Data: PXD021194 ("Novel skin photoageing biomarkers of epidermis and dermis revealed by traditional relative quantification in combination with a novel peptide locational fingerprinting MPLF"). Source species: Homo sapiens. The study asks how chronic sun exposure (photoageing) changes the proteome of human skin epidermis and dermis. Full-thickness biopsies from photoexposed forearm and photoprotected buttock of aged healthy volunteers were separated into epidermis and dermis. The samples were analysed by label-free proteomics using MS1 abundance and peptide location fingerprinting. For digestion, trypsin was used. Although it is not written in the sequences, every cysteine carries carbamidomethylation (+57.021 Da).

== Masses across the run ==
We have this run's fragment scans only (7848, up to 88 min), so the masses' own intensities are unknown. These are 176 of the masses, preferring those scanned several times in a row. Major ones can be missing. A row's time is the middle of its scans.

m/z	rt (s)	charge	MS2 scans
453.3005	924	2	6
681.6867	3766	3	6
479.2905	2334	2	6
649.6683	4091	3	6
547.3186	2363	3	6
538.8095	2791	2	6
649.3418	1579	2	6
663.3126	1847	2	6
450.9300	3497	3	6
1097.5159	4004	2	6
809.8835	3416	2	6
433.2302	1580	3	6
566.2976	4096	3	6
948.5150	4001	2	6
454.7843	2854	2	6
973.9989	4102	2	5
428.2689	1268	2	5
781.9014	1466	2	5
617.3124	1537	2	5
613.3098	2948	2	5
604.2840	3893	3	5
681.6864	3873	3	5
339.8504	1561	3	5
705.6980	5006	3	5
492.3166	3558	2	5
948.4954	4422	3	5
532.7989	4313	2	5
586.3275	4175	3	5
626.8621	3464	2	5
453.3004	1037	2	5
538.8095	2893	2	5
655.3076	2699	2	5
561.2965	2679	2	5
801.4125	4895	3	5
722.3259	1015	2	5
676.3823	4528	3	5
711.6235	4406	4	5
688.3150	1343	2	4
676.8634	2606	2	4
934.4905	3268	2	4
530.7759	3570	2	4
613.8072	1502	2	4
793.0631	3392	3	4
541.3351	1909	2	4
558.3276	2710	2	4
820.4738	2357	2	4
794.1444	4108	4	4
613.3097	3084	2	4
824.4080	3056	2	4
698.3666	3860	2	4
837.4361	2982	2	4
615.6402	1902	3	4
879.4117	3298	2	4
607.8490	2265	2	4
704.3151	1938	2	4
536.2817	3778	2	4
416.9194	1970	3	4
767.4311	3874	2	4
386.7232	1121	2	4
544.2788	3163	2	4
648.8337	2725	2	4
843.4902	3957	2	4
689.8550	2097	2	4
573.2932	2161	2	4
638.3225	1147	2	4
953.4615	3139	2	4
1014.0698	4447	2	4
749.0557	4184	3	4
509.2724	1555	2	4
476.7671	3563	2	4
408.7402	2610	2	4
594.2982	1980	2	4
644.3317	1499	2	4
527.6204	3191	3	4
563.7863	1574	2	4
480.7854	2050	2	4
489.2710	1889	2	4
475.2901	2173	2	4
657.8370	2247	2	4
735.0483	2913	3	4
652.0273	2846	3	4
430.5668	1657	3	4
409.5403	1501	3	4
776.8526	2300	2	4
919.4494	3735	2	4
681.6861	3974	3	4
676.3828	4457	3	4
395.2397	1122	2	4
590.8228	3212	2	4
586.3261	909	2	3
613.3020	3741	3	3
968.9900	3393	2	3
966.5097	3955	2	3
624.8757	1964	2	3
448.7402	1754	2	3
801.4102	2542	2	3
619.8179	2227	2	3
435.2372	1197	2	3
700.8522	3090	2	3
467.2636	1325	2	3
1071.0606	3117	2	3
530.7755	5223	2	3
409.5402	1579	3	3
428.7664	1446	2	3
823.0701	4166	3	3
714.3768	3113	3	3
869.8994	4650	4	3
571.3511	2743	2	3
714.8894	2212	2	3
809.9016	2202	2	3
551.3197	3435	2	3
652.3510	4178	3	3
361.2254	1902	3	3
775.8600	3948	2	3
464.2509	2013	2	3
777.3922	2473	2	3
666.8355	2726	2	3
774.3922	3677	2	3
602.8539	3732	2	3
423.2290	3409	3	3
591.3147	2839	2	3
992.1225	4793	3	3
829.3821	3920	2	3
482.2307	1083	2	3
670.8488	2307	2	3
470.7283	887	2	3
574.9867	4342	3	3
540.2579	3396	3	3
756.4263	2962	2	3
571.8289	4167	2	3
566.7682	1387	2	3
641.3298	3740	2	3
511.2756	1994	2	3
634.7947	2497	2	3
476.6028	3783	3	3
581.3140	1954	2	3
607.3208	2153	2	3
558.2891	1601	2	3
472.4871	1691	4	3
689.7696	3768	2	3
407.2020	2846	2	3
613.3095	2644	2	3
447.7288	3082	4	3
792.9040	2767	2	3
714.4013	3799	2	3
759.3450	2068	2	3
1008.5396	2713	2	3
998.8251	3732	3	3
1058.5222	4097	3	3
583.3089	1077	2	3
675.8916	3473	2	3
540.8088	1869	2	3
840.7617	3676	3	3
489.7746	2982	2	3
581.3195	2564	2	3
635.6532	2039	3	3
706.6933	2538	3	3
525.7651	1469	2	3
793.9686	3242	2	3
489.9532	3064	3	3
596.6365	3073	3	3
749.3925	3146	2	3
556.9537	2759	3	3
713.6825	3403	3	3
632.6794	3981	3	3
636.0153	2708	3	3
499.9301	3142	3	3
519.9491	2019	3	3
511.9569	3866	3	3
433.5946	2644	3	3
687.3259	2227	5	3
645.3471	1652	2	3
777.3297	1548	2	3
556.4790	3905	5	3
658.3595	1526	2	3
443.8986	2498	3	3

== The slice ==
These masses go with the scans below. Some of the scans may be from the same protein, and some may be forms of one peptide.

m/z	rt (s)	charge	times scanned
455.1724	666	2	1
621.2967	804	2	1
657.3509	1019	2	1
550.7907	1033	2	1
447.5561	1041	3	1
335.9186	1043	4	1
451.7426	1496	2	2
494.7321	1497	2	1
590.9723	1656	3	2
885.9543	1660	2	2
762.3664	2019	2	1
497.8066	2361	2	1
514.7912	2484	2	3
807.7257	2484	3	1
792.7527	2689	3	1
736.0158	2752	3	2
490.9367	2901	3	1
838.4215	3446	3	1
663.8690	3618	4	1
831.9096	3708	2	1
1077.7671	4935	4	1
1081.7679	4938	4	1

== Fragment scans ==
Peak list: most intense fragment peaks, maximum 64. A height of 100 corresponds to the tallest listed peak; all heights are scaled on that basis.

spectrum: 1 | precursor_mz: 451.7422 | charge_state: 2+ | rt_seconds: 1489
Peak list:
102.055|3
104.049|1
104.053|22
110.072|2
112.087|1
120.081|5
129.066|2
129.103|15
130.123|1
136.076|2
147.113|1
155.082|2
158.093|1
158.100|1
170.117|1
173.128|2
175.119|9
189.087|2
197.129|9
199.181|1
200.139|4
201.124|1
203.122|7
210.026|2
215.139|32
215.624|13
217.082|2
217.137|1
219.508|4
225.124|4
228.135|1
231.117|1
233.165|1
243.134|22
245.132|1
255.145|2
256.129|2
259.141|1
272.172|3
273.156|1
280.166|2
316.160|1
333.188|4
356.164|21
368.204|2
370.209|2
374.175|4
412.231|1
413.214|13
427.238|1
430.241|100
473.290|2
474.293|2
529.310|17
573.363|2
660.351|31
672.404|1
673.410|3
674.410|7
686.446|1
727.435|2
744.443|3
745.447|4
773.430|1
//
Identified fragments: a1 (102.055), M immonium (104.053), R-NH3 immonium (112.087), int. PG (155.082), y1-NH3 (158.093), y1 (175.119), int. VP (197.129), int. MV-CO (203.122), a2 (215.139), y4++ (215.624), int. LM-CO (217.137), b2-H2O (225.124), int. MV (231.117), b2 (243.134), int. LM (245.132), int. PGT (256.129), y2-NH3 (259.141), y3-NH3 (316.160), y3 (333.188), b3-H2O (356.164), b3 (374.175), y4-H2O (412.231), y4-NH3 (413.214), y4 (430.241), y5 (529.310), y6 (660.351), y7 (773.430)
Sequences that fit:
- ELMVPGTR | near certain
From: Tenascin-X (TNXB, P22105) (or a close relative)

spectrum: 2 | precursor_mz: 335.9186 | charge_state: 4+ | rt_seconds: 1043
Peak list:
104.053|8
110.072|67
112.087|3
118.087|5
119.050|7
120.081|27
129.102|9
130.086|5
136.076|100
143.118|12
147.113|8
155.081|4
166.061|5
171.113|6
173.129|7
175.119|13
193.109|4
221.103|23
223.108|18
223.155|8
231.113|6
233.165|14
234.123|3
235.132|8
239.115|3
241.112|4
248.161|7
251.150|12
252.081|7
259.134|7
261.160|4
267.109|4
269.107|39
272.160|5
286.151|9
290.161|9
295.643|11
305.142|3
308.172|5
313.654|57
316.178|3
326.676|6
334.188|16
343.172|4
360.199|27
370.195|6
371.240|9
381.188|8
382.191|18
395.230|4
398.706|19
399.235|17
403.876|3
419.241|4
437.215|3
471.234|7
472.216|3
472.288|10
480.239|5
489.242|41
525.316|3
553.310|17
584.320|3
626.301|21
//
Identified fragments: M immonium (104.053), H immonium (110.072), R-NH3 immonium (112.087), Y immonium (136.076), int. GL-CO (143.118), int. GL (171.113), y1 (175.119), int. HL-CO (223.155), int. HE-CO (239.115), a2 (241.112), int. HL (251.150), int. HE (267.109), b2 (269.107), y2-NH3 (286.151), y5-NH3++ (305.142), int. GLH (308.172), y5++ (313.654), y3-NH3 (343.172), y3 (360.199), y6++ (370.195), b3 (382.191), y7++ (398.706), y10+++ (403.876), int. GLHE (437.215), y4-H2O (471.234), y4-NH3 (472.216), y8++ (480.239), y4 (489.242), y5 (626.301)
Sequences that fit:
- MHLYGLHEGQR | near certain
From: Tenascin-X (TNXB, P22105)

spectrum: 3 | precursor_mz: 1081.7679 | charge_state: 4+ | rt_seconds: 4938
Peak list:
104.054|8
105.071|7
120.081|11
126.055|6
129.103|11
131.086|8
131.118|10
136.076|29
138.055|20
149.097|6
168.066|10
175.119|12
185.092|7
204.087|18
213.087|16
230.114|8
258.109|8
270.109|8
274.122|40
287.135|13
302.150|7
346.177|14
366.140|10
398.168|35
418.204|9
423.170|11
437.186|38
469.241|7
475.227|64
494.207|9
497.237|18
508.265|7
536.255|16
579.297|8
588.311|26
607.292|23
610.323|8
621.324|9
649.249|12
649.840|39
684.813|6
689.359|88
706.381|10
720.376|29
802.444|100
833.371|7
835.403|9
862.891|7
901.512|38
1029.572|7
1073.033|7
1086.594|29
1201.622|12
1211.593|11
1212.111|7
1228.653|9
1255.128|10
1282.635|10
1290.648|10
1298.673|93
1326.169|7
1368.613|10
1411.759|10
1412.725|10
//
Identified fragments: M immonium (104.054), F immonium (120.081), Y immonium (136.076), y1 (175.119), int. PD-CO (185.092), int. PD (213.087), int. AAS (230.114), int. PDG (270.109), b2 (274.122), y2-NH3 (287.135), int. PDGQ (398.168), y3 (418.204), int. CYV (423.170), b3 (437.186), y4 (475.227), int. CYVA (494.207), int. PDGQV (497.237), b4 (536.255), a5 (579.297), y5 (588.311), b5 (607.292), int. PDGQVI (610.323), y12++ (649.840), y6 (689.359), y13++ (706.381), b6 (720.376), y7 (802.444), b7 (835.403), y8 (901.512), y9 (1029.572), y10 (1086.594), y11 (1201.622), y23++ (1255.128), y24++ (1290.648), y12 (1298.673), y25++ (1326.169), y13 (1411.759)
Sequences that fit:
- LCYVALDFENEM[Oxidation]ATAASSSSLEKSYELPDGQVITIGNER | near certain
From: Actin, aortic smooth muscle (ACTA2, P62736) (or a close relative)

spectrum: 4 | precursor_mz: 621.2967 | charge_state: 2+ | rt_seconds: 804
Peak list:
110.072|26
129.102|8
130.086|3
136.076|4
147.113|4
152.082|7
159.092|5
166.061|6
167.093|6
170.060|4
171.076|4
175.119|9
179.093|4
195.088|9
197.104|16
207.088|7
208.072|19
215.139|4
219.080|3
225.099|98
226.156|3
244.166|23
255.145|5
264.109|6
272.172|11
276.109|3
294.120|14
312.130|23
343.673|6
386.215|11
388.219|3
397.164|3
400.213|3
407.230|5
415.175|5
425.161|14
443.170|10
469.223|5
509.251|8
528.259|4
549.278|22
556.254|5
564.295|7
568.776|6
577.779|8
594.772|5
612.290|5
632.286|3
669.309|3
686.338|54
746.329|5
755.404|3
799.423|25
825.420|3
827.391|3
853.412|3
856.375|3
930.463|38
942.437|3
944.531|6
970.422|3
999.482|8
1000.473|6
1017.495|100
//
Identified fragments: H immonium (110.072), Y immonium (136.076), y1 (175.119), a2 (197.104), b2-H2O (207.088), int. SM (219.080), b2 (225.099), y2-NH3 (255.145), y2 (272.172), b3-H2O (294.120), b3 (312.130), y5++ (343.673), y3 (386.215), y6++ (400.213), a4 (415.175), b4-H2O (425.161), b4 (443.170), int. HSMI (469.223), y8++ (509.251), a5 (528.259), y4 (549.278), b5 (556.254), y9-H2O++ (568.776), y9++ (577.779), precursor-H2O++ (612.290), y5-NH3 (669.309), y5 (686.338), y6 (799.423), b7 (856.375), y7 (930.463), b8 (970.422), y8-H2O (999.482), y8-NH3 (1000.473), y8 (1017.495)
Sequences that fit:
- SHSMIHYNPR | near certain
From: Olfactomedin-like protein 1 (OLFML1, Q6UWY5)

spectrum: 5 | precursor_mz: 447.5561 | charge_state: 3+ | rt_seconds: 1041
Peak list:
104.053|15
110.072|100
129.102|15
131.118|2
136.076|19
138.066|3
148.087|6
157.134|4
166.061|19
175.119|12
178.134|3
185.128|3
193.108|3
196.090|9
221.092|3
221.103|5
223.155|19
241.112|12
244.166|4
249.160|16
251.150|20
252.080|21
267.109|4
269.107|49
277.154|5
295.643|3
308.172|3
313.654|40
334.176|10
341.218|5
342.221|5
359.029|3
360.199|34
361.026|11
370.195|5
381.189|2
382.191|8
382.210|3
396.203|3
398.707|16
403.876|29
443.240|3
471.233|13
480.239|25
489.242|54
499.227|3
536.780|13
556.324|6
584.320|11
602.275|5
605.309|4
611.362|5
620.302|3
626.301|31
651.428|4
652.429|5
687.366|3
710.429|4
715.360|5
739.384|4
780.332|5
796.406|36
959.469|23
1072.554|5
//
Same neutral mass as scan 2, in a different charge state and at about the same time. Recurring here: scan 2's y3, y4, y5, y5++, y6++, y7++, y8++ and y10+++.
Identified fragments: M immonium (104.053), H immonium (110.072), Y immonium (136.076), y1 (175.119), int. YG (221.092), int. HL-CO (223.155), a2 (241.112), int. LY-CO (249.160), int. HL (251.150), int. HE (267.109), b2 (269.107), int. LY (277.154), int. GLH (308.172), y5++ (313.654), int. LYG (334.176), y3 (360.199), y6++ (370.195), b3 (382.191), y7++ (398.707), y10+++ (403.876), y4-H2O (471.233), y8++ (480.239), y4 (489.242), y9++ (536.780), b5 (602.275), y10++ (605.309), y5 (626.301), a6 (687.366), b6 (715.360), y6 (739.384), y7 (796.406), y8 (959.469), y9 (1072.554)
Sequences that fit:
- MHLYGLHEGQR | near certain
From: Tenascin-X (TNXB, P22105)

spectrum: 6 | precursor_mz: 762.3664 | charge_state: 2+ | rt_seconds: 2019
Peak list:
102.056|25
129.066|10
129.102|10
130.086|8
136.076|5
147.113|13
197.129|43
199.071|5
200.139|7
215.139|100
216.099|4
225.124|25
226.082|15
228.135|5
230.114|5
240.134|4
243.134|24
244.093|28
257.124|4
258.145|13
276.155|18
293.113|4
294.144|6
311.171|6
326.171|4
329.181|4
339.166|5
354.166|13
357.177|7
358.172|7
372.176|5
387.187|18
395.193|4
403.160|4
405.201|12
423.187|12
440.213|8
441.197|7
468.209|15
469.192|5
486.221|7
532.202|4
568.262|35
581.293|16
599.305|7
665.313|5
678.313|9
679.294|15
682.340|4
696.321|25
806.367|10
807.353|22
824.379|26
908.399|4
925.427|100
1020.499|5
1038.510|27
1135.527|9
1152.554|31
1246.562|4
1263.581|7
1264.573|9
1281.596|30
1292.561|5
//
Identified fragments: a1 (102.056), y1-H2O (129.102), y1-NH3 (130.086), Y immonium (136.076), y1 (147.113), int. NL-CO (200.139), a2 (215.139), int. EN-CO (216.099), b2-H2O (225.124), int. EN-H2O (226.082), int. NL (228.135), int. TQ (230.114), b2 (243.134), int. EN (244.093), int. QQ (257.124), y2-H2O (258.145), y2 (276.155), int. YE (293.113), int. NLT-H2O (311.171), int. NLT (329.181), int. IEN-H2O (339.166), b3-H2O (354.166), int. IEN (357.177), int. TQQ (358.172), b3 (372.176), y3-H2O (387.187), y3 (405.201), b4-H2O (468.209), b4-NH3 (469.192), b4 (486.221), y4 (568.262), b5-H2O (581.293), b5 (599.305), y5-H2O (678.313), y5-NH3 (679.294), b6-H2O (682.340), y5 (696.321), y6-H2O (806.367), y6-NH3 (807.353), y6 (824.379), y7-NH3 (908.399), y7 (925.427), y8-H2O (1020.499), y8 (1038.510), y9-NH3 (1135.527), y9 (1152.554), y10-H2O (1263.581), y10-NH3 (1264.573), y10 (1281.596)
Sequences that fit:
- EIENLTQQYEEK | near certain
From: Myosin-11 (MYH11, P35749)

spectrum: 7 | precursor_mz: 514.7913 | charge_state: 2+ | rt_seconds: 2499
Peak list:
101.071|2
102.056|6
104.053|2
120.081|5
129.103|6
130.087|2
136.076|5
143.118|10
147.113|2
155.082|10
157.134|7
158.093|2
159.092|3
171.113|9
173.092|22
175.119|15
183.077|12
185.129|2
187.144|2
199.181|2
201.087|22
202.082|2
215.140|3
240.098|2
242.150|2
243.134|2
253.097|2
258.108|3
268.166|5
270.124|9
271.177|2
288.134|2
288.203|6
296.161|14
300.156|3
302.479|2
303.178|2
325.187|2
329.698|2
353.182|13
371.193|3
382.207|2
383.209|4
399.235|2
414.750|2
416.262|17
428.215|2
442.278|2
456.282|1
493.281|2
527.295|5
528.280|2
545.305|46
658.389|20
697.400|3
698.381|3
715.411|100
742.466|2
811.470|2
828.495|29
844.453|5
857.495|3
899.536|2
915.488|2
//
Identified fragments: Q immonium (101.071), a1 (102.056), int. LG-CO (143.118), int. AL-CO (157.134), y1-NH3 (158.093), int. LG (171.113), a2 (173.092), y1 (175.119), b2-H2O (183.077), int. AL (185.129), b2 (201.087), int. LE-CO (215.140), int. EQ-H2O (240.098), int. QL (242.150), int. LE (243.134), int. EQ (258.108), y2-NH3 (271.177), y2 (288.203), b3-H2O (296.161), int. GLE (300.156), y5++ (329.698), b4-H2O (353.182), b4 (371.193), y3-NH3 (399.235), y7++ (414.750), y3 (416.262), int. GLEQ (428.215), y4-H2O (527.295), y4-NH3 (528.280), y4 (545.305), y5 (658.389), y6-H2O (697.400), y6-NH3 (698.381), y6 (715.411), y7-NH3 (811.470), y7 (828.495), y8 (899.536)
Sequences that fit:
- EALGLEQLR | near certain
From: Synemin (SYNM, O15061)

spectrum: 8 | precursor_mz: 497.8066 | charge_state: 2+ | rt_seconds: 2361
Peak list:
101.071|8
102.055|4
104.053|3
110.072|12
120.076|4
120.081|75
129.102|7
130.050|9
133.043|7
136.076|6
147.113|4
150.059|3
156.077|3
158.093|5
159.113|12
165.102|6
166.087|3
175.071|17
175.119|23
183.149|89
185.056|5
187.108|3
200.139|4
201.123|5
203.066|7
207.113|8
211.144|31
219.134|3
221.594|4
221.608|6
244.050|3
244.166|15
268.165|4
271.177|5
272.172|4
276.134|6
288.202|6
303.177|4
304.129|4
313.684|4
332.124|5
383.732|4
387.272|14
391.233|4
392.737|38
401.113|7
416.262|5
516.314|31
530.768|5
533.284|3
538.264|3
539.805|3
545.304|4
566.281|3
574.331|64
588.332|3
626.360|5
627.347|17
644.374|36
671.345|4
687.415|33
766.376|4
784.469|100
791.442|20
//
Identified fragments: y1-NH3 (158.093), y1 (175.119), a2 (183.149), b2 (211.144), int. PLG (268.165), y2-NH3 (271.177), y2 (288.202), y8-H2O++ (383.732), y8++ (392.737), y4 (416.262), y6 (574.331), y7 (687.415), y8 (784.469)
Sequences that fit:
- PLPLGTGALR | near certain
From: von Willebrand factor A domain-containing protein 1 (VWA1, Q6PCB0)

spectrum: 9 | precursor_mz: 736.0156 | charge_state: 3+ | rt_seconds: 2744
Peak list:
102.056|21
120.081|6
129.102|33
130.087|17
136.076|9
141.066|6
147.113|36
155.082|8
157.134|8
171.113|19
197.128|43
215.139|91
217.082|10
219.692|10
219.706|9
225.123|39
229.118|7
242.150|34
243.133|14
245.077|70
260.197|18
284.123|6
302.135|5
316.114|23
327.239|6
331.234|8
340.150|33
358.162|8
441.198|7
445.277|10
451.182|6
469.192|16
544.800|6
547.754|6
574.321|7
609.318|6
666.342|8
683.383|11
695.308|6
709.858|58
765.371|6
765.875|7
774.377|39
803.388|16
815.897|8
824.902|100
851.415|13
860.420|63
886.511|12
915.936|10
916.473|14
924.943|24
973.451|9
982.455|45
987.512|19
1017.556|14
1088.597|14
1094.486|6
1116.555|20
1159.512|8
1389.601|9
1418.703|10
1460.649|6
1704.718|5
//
Identified fragments: a1 (102.056), y1-H2O (129.102), y1-NH3 (130.087), y1 (147.113), a2 (215.139), int. ES (217.082), b2-H2O (225.123), int. LD (229.118), b2 (243.133), int. DE (245.077), y2 (260.197), int. EAT-H2O (284.123), int. EAT (302.135), int. DEA (316.114), y3 (331.234), b3-H2O (340.150), b3 (358.162), y4 (445.277), b4-H2O (469.192), y10++ (544.800), y11++ (609.318), y12++ (666.342), y13++ (709.858), y14-H2O++ (765.371), y14-H2O++ isotope (765.875), y14++ (774.377), y15-H2O++ (815.897), y15++ (824.902), y16-H2O++ (851.415), y16++ (860.420), y8 (886.511), y17-H2O++ (915.936), y17++ (924.943), y18-H2O++ (973.451), y18++ (982.455), y9 (1017.556), y10 (1088.597), y13 (1418.703)
Sequences that fit:
- ELDEATESNEAMGREVNALK | near certain
From: Myosin-11 (MYH11, P35749)

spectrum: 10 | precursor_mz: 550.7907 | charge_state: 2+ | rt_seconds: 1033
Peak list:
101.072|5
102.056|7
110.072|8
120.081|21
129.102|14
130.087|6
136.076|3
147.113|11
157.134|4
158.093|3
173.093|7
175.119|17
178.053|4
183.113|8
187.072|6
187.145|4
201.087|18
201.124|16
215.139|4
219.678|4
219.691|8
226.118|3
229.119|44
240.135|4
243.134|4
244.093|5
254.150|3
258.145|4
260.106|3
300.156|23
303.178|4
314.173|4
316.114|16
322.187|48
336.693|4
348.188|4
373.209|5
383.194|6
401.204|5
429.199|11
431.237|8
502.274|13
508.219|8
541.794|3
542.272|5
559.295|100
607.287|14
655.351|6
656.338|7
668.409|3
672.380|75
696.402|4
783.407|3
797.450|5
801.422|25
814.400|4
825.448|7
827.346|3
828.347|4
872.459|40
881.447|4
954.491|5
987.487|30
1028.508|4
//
Identified fragments: Q immonium (101.072), E immonium (102.056), y1-NH3 (158.093), int. AE-CO (173.093), y1 (175.119), int. DA (187.072), int. AE (201.087), a2 (201.124), int. EL-CO (215.139), b2 (229.119), int. EL (243.134), b3 (300.156), y2 (303.178), int. AEL (314.173), int. DAE (316.114), y6++ (336.693), a4 (401.204), b4 (429.199), y3 (431.237), y4 (502.274), y5 (559.295), y6-NH3 (655.351), y6 (672.380), y7-H2O (783.407), y7 (801.422), y8 (872.459), y9 (987.487)
Sequences that fit:
- LDAELGAQQR | near certain
From: Synemin (SYNM, O15061)
Probable second peptide in the scan: FNAHGDANTIVCNSK, 3+, precursor 549.92. Ions: y1 (147.113), y3 (348.188), y4 (508.219), y5 (607.287), b8 (827.346)

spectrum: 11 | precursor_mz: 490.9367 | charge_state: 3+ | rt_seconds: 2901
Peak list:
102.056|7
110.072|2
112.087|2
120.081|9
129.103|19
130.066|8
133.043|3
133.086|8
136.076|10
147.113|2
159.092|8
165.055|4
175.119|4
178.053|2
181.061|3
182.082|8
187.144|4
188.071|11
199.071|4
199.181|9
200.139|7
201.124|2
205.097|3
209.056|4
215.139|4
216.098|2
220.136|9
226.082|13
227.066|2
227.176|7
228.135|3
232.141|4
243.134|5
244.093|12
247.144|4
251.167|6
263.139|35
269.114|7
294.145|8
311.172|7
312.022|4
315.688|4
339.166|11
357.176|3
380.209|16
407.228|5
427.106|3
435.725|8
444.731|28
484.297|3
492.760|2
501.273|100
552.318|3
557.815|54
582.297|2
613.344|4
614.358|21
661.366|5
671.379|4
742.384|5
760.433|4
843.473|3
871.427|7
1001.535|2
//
Identified fragments: a1 (102.056), R-NH3 immonium (112.087), y1 (175.119), int. LL-CO (199.181), int. NL-CO (200.139), int. LE-CO (215.139), a2 (216.098), b2-H2O (226.082), b2-NH3 (227.066), int. LL (227.176), int. NL (228.135), y2 (232.141), int. LE (243.134), b2 (244.093), y4++ (251.167), y5++ (315.688), b3-H2O (339.166), b3 (357.176), y6++ (380.209), y7-H2O++ (435.725), y7++ (444.731), y4-NH3 (484.297), y8-NH3++ (492.760), y8++ (501.273), y9++ (557.815), y5-NH3 (613.344), y10++ (614.358), y11++ (671.379), y6-NH3 (742.384), y7-NH3 (871.427), y8 (1001.535)
Sequences that fit:
- ENLLLEEELRGR | near certain
From: Synemin (SYNM, O15061)

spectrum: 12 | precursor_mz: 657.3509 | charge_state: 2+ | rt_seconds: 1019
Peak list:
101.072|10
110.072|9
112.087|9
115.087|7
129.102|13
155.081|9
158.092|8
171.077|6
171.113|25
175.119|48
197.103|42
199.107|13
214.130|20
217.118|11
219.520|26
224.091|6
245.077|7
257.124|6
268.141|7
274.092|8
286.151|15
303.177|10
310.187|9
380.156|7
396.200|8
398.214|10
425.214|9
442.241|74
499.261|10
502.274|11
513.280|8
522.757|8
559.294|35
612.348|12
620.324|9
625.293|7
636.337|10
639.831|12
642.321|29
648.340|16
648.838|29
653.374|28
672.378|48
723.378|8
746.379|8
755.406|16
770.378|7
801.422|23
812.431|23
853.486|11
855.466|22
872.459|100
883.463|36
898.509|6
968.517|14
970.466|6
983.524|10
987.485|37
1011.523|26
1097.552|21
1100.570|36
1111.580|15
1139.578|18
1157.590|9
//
Against scan 10, the neutral mass is about 213.12 Da heavier. The peaks in common include scan 10's y1, y2, y4, y5, y6, y7, y8 and y9. Moved by the same mass: that scan's b2 to 442.241 (b4 here), b3 to 513.280 (b5 here), b4 to 642.321 (b6 here).
Identified fragments: Q immonium (101.072), R-NH3 immonium (112.087), y1-NH3 (158.092), int. LG (171.113), y1 (175.119), b2-NH3 (197.103), b2 (214.130), int. QQ (257.124), y2-NH3 (286.151), y2 (303.177), b3-NH3 (310.187), b4-NH3 (425.214), b4 (442.241), y4 (502.274), b5 (513.280), y5 (559.294), y11-NH3++ (620.324), b6-NH3 (625.293), b6 (642.321), precursor-H2O++ (648.340), precursor-NH3++ (648.838), y6 (672.378), b7 (755.406), y7 (801.422), b8 (812.431), a9 (855.466), y8 (872.459), b9 (883.463), y9-NH3 (970.466), a10 (983.524), y9 (987.485), b10 (1011.523), y10 (1100.570), a11 (1111.580), b11 (1139.578)
Sequences that fit:
- GRLDAELGAQQR | near certain
From: Synemin (SYNM, O15061)

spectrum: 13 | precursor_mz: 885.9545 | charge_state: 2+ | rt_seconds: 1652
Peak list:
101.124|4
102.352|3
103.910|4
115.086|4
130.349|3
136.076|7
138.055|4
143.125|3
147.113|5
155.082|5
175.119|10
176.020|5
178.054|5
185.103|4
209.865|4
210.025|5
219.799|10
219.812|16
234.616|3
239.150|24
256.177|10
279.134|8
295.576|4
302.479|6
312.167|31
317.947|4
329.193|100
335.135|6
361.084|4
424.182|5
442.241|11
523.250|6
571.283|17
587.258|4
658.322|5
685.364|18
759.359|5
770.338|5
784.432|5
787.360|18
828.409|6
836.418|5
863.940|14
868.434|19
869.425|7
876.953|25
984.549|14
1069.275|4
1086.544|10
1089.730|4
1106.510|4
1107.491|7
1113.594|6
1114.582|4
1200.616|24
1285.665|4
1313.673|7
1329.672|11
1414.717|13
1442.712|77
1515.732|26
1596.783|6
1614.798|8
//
Identified fragments: int. PG (155.082), y1 (175.119), b2-NH3 (239.150), b2 (256.177), y3-NH3 (312.167), y3 (329.193), b4 (442.241), b5 (571.283), b6 (658.322), y7 (685.364), a7 (759.359), b7-NH3 (770.338), y8 (784.432), b7 (787.360), y16++ (836.418), precursor-H2O++ (876.953), y10 (984.549), b10 (1086.544), y11 (1113.594), y12 (1200.616), b13 (1313.673), y13 (1329.672), a14 (1414.717), b14 (1442.712), y15 (1515.732), b16 (1596.783)
Sequences that fit:
- VRGEESEVTVGGLEPGR | near certain
From: Tenascin-X (TNXB, P22105)

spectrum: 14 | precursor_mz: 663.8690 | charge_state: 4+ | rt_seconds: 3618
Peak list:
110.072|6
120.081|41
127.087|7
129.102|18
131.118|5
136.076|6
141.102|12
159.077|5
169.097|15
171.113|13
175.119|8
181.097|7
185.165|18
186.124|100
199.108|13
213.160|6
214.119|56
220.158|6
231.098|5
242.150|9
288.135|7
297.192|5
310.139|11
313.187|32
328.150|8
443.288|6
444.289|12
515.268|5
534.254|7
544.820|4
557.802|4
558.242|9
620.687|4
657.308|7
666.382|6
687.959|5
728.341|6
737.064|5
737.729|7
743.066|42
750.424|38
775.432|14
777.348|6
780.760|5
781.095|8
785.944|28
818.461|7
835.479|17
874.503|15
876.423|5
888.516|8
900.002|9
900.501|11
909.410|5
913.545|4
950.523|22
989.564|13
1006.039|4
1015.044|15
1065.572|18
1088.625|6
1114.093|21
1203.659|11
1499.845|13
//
Identified fragments: int. AP-CO (141.102), int. AP (169.097), int. VA (171.113), y1 (175.119), int. PT-H2O (181.097), int. VL-CO (185.165), a2 (186.124), int. PT (199.108), int. VL (213.160), b2 (214.119), int. TE (231.098), int. PAK (297.192), int. PTE-H2O (310.139), b3 (313.187), int. PTE (328.150), y4 (534.254), y9++ (544.820), int. PTETE (558.242), int. PTETEV (657.308), y11++ (666.382), y20+++ (743.066), y13++ (750.424), y6 (775.432), y21+++ (780.760), y21+++ isotope (781.095), y14++ (785.944), y15++ (835.479), y7 (888.516), y16++ (900.002), y16++ isotope (900.501), y17++ (950.523), y8 (989.564), y18-H2O++ (1006.039), y18++ (1015.044), y19++ (1065.572), y9 (1088.625), y20++ (1114.093), y10 (1203.659), y13 (1499.845)
Sequences that fit:
- NVVLPTETEVAPAKDVTLLKETER | near certain
From: Microtubule-associated protein 4 (MAP4, P27816)

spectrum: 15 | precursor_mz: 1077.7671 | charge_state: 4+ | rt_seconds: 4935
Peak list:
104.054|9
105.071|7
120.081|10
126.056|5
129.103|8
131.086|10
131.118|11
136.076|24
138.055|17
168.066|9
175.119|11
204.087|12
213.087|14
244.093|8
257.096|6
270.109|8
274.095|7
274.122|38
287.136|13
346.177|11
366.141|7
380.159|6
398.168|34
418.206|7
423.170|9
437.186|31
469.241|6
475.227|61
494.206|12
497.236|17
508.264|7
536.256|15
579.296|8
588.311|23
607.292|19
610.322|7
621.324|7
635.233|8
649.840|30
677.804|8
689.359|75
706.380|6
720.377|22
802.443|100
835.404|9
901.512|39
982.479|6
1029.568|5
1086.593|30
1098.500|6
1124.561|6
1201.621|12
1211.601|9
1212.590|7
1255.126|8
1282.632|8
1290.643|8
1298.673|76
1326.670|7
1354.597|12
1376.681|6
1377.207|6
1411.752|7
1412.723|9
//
Compared with scan 3, this peptide measures about 16.00 Da lighter. The peaks in common include scan 3's y10, y11, y12, y12++, y13, y13++, y23++ and y24++.
Identified fragments: M immonium (104.054), F immonium (120.081), Y immonium (136.076), y1 (175.119), int. PD (213.087), int. EN (244.093), int. PDG (270.109), b2 (274.122), y2-NH3 (287.136), int. PDGQ (398.168), y3 (418.206), int. CYV (423.170), b3 (437.186), y4 (475.227), int. CYVA (494.206), int. PDGQV (497.236), b4 (536.256), a5 (579.296), y5 (588.311), b5 (607.292), int. PDGQVI (610.322), y12++ (649.840), y6 (689.359), y13++ (706.380), b6 (720.377), y7 (802.443), b7 (835.404), y8 (901.512), b8 (982.479), y9 (1029.568), y10 (1086.593), y11 (1201.621), y22++ (1211.601), y23++ (1255.126), y24++ (1290.643), y12 (1298.673), b11 (1354.597), y26++ (1376.681), y13 (1411.752)
Sequences that fit:
- LCYVALDFENEMATAASSSSLEKSYELPDGQVITIGNER | near certain
From: Actin, aortic smooth muscle (ACTA2, P62736) (or a close relative)

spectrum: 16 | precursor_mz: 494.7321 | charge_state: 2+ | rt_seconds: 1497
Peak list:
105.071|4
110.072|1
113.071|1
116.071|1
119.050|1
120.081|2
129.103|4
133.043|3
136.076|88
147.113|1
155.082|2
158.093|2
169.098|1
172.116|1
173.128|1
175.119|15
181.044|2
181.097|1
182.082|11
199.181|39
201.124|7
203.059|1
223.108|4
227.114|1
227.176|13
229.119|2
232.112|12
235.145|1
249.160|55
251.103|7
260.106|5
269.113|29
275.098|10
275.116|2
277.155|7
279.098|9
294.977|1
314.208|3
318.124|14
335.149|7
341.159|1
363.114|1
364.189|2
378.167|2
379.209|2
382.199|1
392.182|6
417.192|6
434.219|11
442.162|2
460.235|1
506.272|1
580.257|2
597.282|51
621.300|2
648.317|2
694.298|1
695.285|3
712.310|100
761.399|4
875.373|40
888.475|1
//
Identified fragments: C(cam) immonium (133.043), Y immonium (136.076), y1-NH3 (158.093), y1 (175.119), int. VC-CO (232.112), a2 (249.160), int. YD-CO (251.103), int. VC (260.106), b2 (277.155), int. YD (279.098), y2-NH3 (318.124), y2 (335.149), a3 (364.189), int. DYV (378.167), b3 (392.182), y3-NH3 (417.192), y3 (434.219), int. YDY (442.162), y4-NH3 (580.257), y4 (597.282), y5-H2O (694.298), y5-NH3 (695.285), y5 (712.310), y6 (875.373)
Sequences that fit:
- LYDYVCR | near certain
From: Synemin (SYNM, O15061)

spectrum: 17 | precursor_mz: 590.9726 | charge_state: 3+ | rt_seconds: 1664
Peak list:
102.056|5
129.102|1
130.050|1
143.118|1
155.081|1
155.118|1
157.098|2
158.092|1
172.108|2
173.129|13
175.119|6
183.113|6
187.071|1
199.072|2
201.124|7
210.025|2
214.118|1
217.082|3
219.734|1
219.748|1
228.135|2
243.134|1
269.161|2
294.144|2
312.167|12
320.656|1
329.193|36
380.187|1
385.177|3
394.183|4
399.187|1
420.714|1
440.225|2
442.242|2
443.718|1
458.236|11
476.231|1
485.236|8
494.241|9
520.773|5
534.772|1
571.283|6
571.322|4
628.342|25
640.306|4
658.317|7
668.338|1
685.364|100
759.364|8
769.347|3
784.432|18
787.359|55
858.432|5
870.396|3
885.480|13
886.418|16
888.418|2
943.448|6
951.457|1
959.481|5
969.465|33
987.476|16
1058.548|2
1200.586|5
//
Same neutral mass as scan 13, in a different charge state and at about the same time. Shared peaks include that scan's b4, b5, b6, b7, y1, y3, y7 and y8.
Identified fragments: E immonium (102.056), int. VG-CO (129.102), int. PG (155.081), int. VG (157.098), y1-NH3 (158.092), int. VT-CO (173.129), y1 (175.119), int. VT-H2O (183.113), int. GE (187.071), int. ES-H2O (199.072), int. VT (201.124), int. VGG (214.118), int. ES (217.082), int. GGL (228.135), int. LE (243.134), y3-NH3 (312.167), b6-H2O++ (320.656), y3 (329.193), b7-H2O++ (385.177), b7++ (394.183), y4-H2O (440.225), b4 (442.242), b8++ (443.718), y4 (458.236), b9-H2O++ (485.236), b9++ (494.241), b10-H2O++ (534.772), b5 (571.283), y5 (571.322), y6 (628.342), b6-H2O (640.306), b6 (658.317), y7-NH3 (668.338), y7 (685.364), a7 (759.364), b7-H2O (769.347), y8 (784.432), b7 (787.359), y9 (885.480), a9 (959.481), b9-H2O (969.465), b9 (987.476), b12 (1200.586)
Sequences that fit:
- VRGEESEVTVGGLEPGR | near certain
From: Tenascin-X (TNXB, P22105)

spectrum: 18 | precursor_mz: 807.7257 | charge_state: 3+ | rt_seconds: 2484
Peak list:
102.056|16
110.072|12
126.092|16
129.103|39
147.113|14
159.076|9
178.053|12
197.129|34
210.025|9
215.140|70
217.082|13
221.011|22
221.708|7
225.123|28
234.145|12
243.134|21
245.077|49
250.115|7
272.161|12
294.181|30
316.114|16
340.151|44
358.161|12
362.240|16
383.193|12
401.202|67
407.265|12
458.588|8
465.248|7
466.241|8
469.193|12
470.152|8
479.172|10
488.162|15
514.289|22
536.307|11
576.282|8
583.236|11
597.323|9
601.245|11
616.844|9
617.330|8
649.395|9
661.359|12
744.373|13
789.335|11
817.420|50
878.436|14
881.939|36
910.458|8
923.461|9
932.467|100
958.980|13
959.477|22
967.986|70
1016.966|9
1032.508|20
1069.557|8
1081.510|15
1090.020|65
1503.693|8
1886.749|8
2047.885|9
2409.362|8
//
Against scan 9, the neutral mass is about 215.13 Da heavier. The peaks in common include that scan's b2, b3 and y1. Shifted by that mass, divided by the ion's charge: that scan's y13++ to 817.420 (y15++ here), y14++ to 881.939 (y16++ here), y15++ to 932.467 (y17++ here), y16++ to 967.986 (y18++ here), y17++ to 1032.508 (y19++ here).
Identified fragments: a1 (102.056), y1-H2O (129.103), y1 (147.113), a2 (215.140), int. ES (217.082), b2-H2O (225.123), y2 (234.145), b2 (243.134), int. DE (245.077), int. DEA (316.114), b3-H2O (340.151), b3 (358.161), y3 (362.240), b4-H2O (469.193), y11++ (616.844), y15++ (817.420), y16++ (881.939), y17-H2O++ (923.461), y17++ (932.467), y18-H2O++ (958.980), y18-NH3++ (959.477), y18++ (967.986), y19++ (1032.508), y20-NH3++ (1081.510), y20++ (1090.020)
Sequences that fit:
- ELDEATESNEAMGREVNALKSK | very likely
From: Myosin-11 (MYH11, P35749)

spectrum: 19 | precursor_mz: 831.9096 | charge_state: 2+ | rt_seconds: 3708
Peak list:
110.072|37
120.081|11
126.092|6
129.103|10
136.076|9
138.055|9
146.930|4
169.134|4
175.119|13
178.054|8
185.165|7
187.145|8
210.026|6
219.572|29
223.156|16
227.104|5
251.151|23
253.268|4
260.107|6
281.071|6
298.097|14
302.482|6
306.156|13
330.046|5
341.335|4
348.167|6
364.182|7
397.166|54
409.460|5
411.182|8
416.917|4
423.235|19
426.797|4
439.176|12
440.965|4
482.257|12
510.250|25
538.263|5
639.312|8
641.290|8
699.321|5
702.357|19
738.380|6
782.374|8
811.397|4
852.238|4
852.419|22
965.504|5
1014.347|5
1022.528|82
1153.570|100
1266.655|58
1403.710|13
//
Identified fragments: H immonium (110.072), F immonium (120.081), y1 (175.119), int. HL-CO (223.156), int. HL (251.151), b2 (260.107), int. CH (298.097), b3 (397.166), int. CHL (411.182), y3 (423.235), a4 (482.257), b4 (510.250), y4 (538.263), y5 (639.312), b5 (641.290), y12++ (702.357), y6 (738.380), y13++ (782.374), b7 (811.397), y7 (852.419), y8 (965.504), y9 (1022.528), y10 (1153.570), y11 (1266.655), y12 (1403.710)
Sequences that fit:
- VCHLMGINVTDFTR | near certain
From: Myosin-11 (MYH11, P35749)

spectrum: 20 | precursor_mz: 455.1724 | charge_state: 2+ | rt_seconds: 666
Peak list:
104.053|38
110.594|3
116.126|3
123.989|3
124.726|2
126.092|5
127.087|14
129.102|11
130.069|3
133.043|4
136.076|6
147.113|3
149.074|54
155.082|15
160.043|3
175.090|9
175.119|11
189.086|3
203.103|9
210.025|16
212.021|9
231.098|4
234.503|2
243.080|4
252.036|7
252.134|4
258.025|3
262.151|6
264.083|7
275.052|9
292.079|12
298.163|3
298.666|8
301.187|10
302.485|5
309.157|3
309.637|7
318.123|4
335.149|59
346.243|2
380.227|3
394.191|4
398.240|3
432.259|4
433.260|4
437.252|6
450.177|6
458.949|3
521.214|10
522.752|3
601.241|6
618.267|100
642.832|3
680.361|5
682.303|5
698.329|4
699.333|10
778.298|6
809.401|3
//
Identified fragments: M immonium (104.053), C(cam) immonium (133.043), y1 (175.119), a2 (264.083), b2 (292.079), y5++ (309.637), y2-NH3 (318.123), y2 (335.149), y3 (450.177), y4 (521.214), y5-NH3 (601.241), y5 (618.267), y6 (778.298)
Sequences that fit:
- MCPADCR | near certain
From: Tenascin-X (TNXB, P22105)

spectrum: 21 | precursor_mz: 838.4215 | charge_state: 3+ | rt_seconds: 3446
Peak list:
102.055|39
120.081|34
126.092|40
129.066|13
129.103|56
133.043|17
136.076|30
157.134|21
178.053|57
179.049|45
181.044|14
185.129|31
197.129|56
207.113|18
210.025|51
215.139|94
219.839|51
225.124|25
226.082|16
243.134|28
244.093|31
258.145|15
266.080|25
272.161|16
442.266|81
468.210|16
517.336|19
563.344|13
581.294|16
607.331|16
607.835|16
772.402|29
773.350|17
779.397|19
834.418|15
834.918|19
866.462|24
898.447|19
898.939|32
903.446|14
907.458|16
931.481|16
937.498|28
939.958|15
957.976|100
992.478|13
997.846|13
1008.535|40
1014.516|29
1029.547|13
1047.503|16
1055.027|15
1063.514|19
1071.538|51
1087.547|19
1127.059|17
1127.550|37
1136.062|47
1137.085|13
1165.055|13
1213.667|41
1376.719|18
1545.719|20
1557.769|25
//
Identified fragments: a1 (102.055), y1-H2O (129.103), Y immonium (136.076), a2 (215.139), b2-H2O (225.124), int. EN-H2O (226.082), b2 (243.134), int. EN (244.093), y2-H2O (258.145), b4-H2O (468.210), y4 (517.336), b5-H2O (581.294), y13++ (779.397), y14-H2O++ (834.418), y14-H2O++ isotope (834.918), y7 (866.462), y15-H2O++ (898.447), y15-NH3++ (898.939), y15++ (907.458), y8 (937.498), y16++ (957.976), y9 (1008.535), y17++ (1014.516), y18++ (1071.538), y19-H2O++ (1127.059), y19-NH3++ (1127.550), y19++ (1136.062), y13 (1557.769)
Sequences that fit:
- EIENLTQQYEEKAAAYDKLEK | near certain
From: Myosin-11 (MYH11, P35749)

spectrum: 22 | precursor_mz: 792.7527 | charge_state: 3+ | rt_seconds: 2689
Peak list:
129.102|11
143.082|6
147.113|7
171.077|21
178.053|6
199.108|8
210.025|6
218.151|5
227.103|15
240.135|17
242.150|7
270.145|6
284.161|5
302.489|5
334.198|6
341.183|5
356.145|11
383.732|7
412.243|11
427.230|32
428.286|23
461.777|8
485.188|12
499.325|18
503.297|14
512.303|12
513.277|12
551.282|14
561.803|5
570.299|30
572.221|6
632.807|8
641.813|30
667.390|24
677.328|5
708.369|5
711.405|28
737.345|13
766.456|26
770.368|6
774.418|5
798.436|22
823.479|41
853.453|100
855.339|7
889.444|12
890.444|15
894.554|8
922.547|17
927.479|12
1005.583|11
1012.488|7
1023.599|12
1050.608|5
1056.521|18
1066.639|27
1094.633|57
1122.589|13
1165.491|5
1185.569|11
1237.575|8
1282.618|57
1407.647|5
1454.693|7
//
Identified fragments: y1-H2O (129.102), y1 (147.113), int. PE-CO (199.108), y2 (218.151), int. PE (227.103), int. TAP (270.145), int. PVS (284.161), b7++ (334.198), int. GPVS (341.183), int. PEE (356.145), b8++ (383.732), b9++ (412.243), y4 (428.286), b10++ (461.777), int. PEEE (485.188), y5 (499.325), b11-H2O++ (503.297), b11++ (512.303), int. PEEES (572.221), y12-H2O++ (632.807), y12++ (641.813), b7 (667.390), y13++ (677.328), y7 (711.405), b8 (766.456), y8 (798.436), b9 (823.479), a10 (894.554), b10 (922.547), y9 (927.479), b11-H2O (1005.583), b11 (1023.599), y10 (1056.521), a12 (1066.639), b12 (1094.633), y11 (1185.569), y12 (1282.618), y14 (1454.693)
Sequences that fit:
- RVGPVSAVGVTAPEEESPDAPLAK | near certain
From: Tenascin-X (TNXB, P22105)

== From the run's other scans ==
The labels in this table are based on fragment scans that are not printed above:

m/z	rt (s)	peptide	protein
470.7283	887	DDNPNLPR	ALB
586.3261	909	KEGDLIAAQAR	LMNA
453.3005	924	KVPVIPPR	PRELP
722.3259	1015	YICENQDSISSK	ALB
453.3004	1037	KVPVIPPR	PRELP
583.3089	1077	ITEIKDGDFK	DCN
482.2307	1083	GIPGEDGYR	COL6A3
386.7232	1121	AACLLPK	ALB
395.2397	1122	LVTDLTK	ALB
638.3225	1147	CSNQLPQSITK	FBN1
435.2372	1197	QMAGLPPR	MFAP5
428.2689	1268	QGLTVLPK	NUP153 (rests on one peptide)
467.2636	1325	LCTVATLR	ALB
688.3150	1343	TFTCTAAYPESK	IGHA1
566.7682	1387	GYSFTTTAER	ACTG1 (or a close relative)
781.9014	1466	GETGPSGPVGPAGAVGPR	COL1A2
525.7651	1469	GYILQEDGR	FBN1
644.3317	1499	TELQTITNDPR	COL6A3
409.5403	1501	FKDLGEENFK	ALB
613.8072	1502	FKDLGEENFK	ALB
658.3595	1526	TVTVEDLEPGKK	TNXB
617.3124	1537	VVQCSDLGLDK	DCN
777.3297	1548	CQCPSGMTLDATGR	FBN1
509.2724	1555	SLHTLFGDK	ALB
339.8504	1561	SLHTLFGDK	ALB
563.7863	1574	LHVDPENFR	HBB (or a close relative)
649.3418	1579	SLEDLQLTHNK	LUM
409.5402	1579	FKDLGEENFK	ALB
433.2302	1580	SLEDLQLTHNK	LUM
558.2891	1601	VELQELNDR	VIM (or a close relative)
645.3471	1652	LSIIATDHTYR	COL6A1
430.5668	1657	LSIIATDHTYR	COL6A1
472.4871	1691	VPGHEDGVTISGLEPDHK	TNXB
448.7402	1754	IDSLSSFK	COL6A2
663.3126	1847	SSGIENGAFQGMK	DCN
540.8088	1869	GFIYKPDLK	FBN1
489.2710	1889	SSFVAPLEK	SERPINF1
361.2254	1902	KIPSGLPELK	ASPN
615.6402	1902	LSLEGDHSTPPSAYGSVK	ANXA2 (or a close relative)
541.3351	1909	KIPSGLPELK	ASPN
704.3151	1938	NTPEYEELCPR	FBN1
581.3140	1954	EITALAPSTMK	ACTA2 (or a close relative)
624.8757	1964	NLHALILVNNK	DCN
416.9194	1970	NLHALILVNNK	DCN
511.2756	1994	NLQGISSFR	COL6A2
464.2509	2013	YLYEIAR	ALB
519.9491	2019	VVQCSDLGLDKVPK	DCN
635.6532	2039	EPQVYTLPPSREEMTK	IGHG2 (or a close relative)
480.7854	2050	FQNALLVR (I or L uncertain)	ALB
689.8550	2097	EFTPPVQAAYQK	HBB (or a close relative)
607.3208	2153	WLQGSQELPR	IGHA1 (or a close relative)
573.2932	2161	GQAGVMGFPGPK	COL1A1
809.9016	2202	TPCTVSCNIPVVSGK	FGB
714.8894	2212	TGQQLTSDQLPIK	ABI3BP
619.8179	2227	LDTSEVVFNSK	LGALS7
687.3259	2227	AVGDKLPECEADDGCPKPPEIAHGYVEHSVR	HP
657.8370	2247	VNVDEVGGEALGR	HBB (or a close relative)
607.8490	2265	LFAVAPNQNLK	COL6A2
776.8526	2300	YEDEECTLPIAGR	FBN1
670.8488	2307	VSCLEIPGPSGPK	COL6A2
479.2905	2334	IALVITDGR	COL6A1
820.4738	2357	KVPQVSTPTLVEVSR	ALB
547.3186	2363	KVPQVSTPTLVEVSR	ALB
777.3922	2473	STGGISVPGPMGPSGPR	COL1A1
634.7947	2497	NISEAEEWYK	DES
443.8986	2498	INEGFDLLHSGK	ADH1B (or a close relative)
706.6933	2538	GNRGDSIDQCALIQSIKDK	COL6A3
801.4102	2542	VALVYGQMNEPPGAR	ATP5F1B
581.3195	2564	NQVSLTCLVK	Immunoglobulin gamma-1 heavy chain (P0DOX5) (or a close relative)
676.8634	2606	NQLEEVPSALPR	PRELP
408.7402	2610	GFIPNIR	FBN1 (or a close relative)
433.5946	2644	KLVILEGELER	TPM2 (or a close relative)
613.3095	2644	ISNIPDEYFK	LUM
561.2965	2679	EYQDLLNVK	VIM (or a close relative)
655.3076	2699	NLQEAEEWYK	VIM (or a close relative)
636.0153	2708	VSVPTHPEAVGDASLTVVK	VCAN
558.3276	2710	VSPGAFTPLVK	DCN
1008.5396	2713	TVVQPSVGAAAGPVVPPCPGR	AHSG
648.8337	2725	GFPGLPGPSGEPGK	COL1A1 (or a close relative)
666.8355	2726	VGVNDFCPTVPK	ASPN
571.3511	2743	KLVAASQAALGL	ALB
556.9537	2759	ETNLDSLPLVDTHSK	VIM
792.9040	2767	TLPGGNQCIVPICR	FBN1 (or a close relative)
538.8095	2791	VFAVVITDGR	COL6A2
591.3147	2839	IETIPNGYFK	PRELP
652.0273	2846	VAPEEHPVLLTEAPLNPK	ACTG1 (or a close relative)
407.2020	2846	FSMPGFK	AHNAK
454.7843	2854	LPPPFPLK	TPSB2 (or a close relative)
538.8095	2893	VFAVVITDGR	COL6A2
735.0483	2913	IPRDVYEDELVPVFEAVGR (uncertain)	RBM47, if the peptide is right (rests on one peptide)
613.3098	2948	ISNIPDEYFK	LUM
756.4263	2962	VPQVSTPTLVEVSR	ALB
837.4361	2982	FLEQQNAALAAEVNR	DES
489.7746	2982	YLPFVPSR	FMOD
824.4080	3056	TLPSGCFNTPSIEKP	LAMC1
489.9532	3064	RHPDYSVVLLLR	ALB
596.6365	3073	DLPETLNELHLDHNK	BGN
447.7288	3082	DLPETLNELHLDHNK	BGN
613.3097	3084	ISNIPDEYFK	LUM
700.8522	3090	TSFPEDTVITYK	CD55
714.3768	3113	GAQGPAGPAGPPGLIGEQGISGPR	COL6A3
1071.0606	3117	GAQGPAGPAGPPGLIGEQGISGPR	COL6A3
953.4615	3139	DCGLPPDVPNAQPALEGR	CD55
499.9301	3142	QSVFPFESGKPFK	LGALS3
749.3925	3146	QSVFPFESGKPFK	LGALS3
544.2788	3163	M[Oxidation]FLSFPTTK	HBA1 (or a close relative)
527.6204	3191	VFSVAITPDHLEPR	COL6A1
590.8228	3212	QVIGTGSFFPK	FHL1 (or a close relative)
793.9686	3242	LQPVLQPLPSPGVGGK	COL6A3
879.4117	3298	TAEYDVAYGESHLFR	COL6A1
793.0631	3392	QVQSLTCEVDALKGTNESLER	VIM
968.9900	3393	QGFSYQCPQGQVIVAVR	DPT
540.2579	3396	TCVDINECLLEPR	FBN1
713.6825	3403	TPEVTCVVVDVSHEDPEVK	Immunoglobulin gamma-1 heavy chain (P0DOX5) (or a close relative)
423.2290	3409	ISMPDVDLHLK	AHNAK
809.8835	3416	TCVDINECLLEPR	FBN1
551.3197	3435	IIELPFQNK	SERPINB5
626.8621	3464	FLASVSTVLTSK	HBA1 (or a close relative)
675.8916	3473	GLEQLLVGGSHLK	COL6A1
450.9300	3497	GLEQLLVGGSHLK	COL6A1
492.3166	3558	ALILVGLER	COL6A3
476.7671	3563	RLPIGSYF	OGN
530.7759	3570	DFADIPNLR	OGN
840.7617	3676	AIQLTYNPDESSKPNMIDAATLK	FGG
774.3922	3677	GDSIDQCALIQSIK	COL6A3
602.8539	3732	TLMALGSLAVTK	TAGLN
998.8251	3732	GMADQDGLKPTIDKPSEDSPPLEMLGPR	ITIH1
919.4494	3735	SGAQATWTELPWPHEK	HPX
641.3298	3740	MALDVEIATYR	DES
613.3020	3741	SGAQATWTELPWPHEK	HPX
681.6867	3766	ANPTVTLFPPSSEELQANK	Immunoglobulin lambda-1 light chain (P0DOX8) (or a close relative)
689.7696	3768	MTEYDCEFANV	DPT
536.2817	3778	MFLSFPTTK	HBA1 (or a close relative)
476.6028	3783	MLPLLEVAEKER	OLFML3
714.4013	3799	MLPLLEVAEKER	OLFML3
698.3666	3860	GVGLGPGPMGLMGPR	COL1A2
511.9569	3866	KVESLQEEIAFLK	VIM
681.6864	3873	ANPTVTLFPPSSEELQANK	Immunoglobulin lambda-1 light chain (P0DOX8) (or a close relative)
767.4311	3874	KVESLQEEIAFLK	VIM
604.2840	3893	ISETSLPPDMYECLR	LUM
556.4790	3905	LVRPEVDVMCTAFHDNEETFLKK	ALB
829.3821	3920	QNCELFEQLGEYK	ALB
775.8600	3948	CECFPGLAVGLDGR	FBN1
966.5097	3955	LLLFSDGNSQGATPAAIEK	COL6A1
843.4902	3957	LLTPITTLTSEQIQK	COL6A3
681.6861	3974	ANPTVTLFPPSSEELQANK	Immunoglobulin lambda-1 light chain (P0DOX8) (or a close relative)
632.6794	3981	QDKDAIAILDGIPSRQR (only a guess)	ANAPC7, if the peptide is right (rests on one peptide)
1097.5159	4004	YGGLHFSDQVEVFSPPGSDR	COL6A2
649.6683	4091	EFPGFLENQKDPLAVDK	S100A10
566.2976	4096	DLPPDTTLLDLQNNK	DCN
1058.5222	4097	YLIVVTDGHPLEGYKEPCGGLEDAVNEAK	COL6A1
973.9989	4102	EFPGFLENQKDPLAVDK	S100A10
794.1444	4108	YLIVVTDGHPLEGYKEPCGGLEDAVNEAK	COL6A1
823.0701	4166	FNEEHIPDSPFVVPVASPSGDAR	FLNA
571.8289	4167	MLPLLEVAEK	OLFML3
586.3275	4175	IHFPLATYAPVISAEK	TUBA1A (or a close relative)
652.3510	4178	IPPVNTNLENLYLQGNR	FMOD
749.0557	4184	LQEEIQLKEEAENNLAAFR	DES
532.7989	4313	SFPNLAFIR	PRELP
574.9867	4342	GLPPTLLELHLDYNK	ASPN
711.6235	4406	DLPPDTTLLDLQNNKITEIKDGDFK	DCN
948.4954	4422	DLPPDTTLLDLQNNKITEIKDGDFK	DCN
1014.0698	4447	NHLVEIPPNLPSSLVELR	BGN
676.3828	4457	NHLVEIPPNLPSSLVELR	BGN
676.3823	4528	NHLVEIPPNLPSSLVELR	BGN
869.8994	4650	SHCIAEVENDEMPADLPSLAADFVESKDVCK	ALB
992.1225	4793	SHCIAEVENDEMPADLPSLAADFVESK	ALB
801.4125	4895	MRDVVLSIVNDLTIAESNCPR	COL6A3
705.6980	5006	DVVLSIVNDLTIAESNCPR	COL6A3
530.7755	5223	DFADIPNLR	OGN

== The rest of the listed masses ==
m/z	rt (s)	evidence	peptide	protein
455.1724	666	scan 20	MCPADCR	TNXB
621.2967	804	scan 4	SHSMIHYNPR	OLFML1
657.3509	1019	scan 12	GRLDAELGAQQR	SYNM
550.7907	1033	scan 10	LDAELGAQQR	SYNM
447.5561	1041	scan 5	MHLYGLHEGQR	TNXB
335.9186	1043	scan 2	MHLYGLHEGQR	TNXB
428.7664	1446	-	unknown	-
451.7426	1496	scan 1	ELMVPGTR	TNXB (or a close relative)
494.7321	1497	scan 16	LYDYVCR	SYNM
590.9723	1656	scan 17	VRGEESEVTVGGLEPGR	TNXB
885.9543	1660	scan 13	VRGEESEVTVGGLEPGR	TNXB
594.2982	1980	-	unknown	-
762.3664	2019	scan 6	EIENLTQQYEEK	MYH11
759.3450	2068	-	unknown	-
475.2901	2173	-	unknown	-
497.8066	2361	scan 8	PLPLGTGALR	VWA1
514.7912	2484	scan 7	EALGLEQLR	SYNM
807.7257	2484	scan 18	ELDEATESNEAMGREVNALKSK	MYH11
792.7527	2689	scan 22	RVGPVSAVGVTAPEEESPDAPLAK	TNXB
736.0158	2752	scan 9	ELDEATESNEAMGREVNALK	MYH11
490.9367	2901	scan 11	ENLLLEEELRGR	SYNM
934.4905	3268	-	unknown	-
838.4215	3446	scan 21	EIENLTQQYEEKAAAYDKLEK	MYH11
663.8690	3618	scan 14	NVVLPTETEVAPAKDVTLLKETER	MAP4
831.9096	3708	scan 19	VCHLMGINVTDFTR	MYH11
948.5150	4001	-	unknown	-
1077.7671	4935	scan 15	LCYVALDFENEMATAASSSSLEKSYELPDGQVITIGNER	ACTA2 (or a close relative)
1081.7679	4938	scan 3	LCYVALDFENEM[Oxidation]ATAASSSSLEKSYELPDGQVITIGNER	ACTA2 (or a close relative)

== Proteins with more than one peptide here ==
- Scans 1, 2, 5, 13, 17, 20 and 22: 5 peptides of Tenascin-X (TNXB, P22105). These scans cover residues 651-657, 1438-1448, 2171-2194, 2782-2798 and 3708-3715 of its 4244 residues. 1 of the peptides could also come from a close relative.
- Scans 6, 9, 18, 19 and 21: 5 peptides of Myosin-11 (MYH11, P35749). These scans cover residues 381-394, 1400-1420 and 1906-1927 of its 1972 residues.
- Scans 7, 10, 11, 12 and 16: 5 peptides of Synemin (SYNM, O15061). These scans cover residues 22-28, 35-46, 107-118 and 240-248 of its 1565 residues.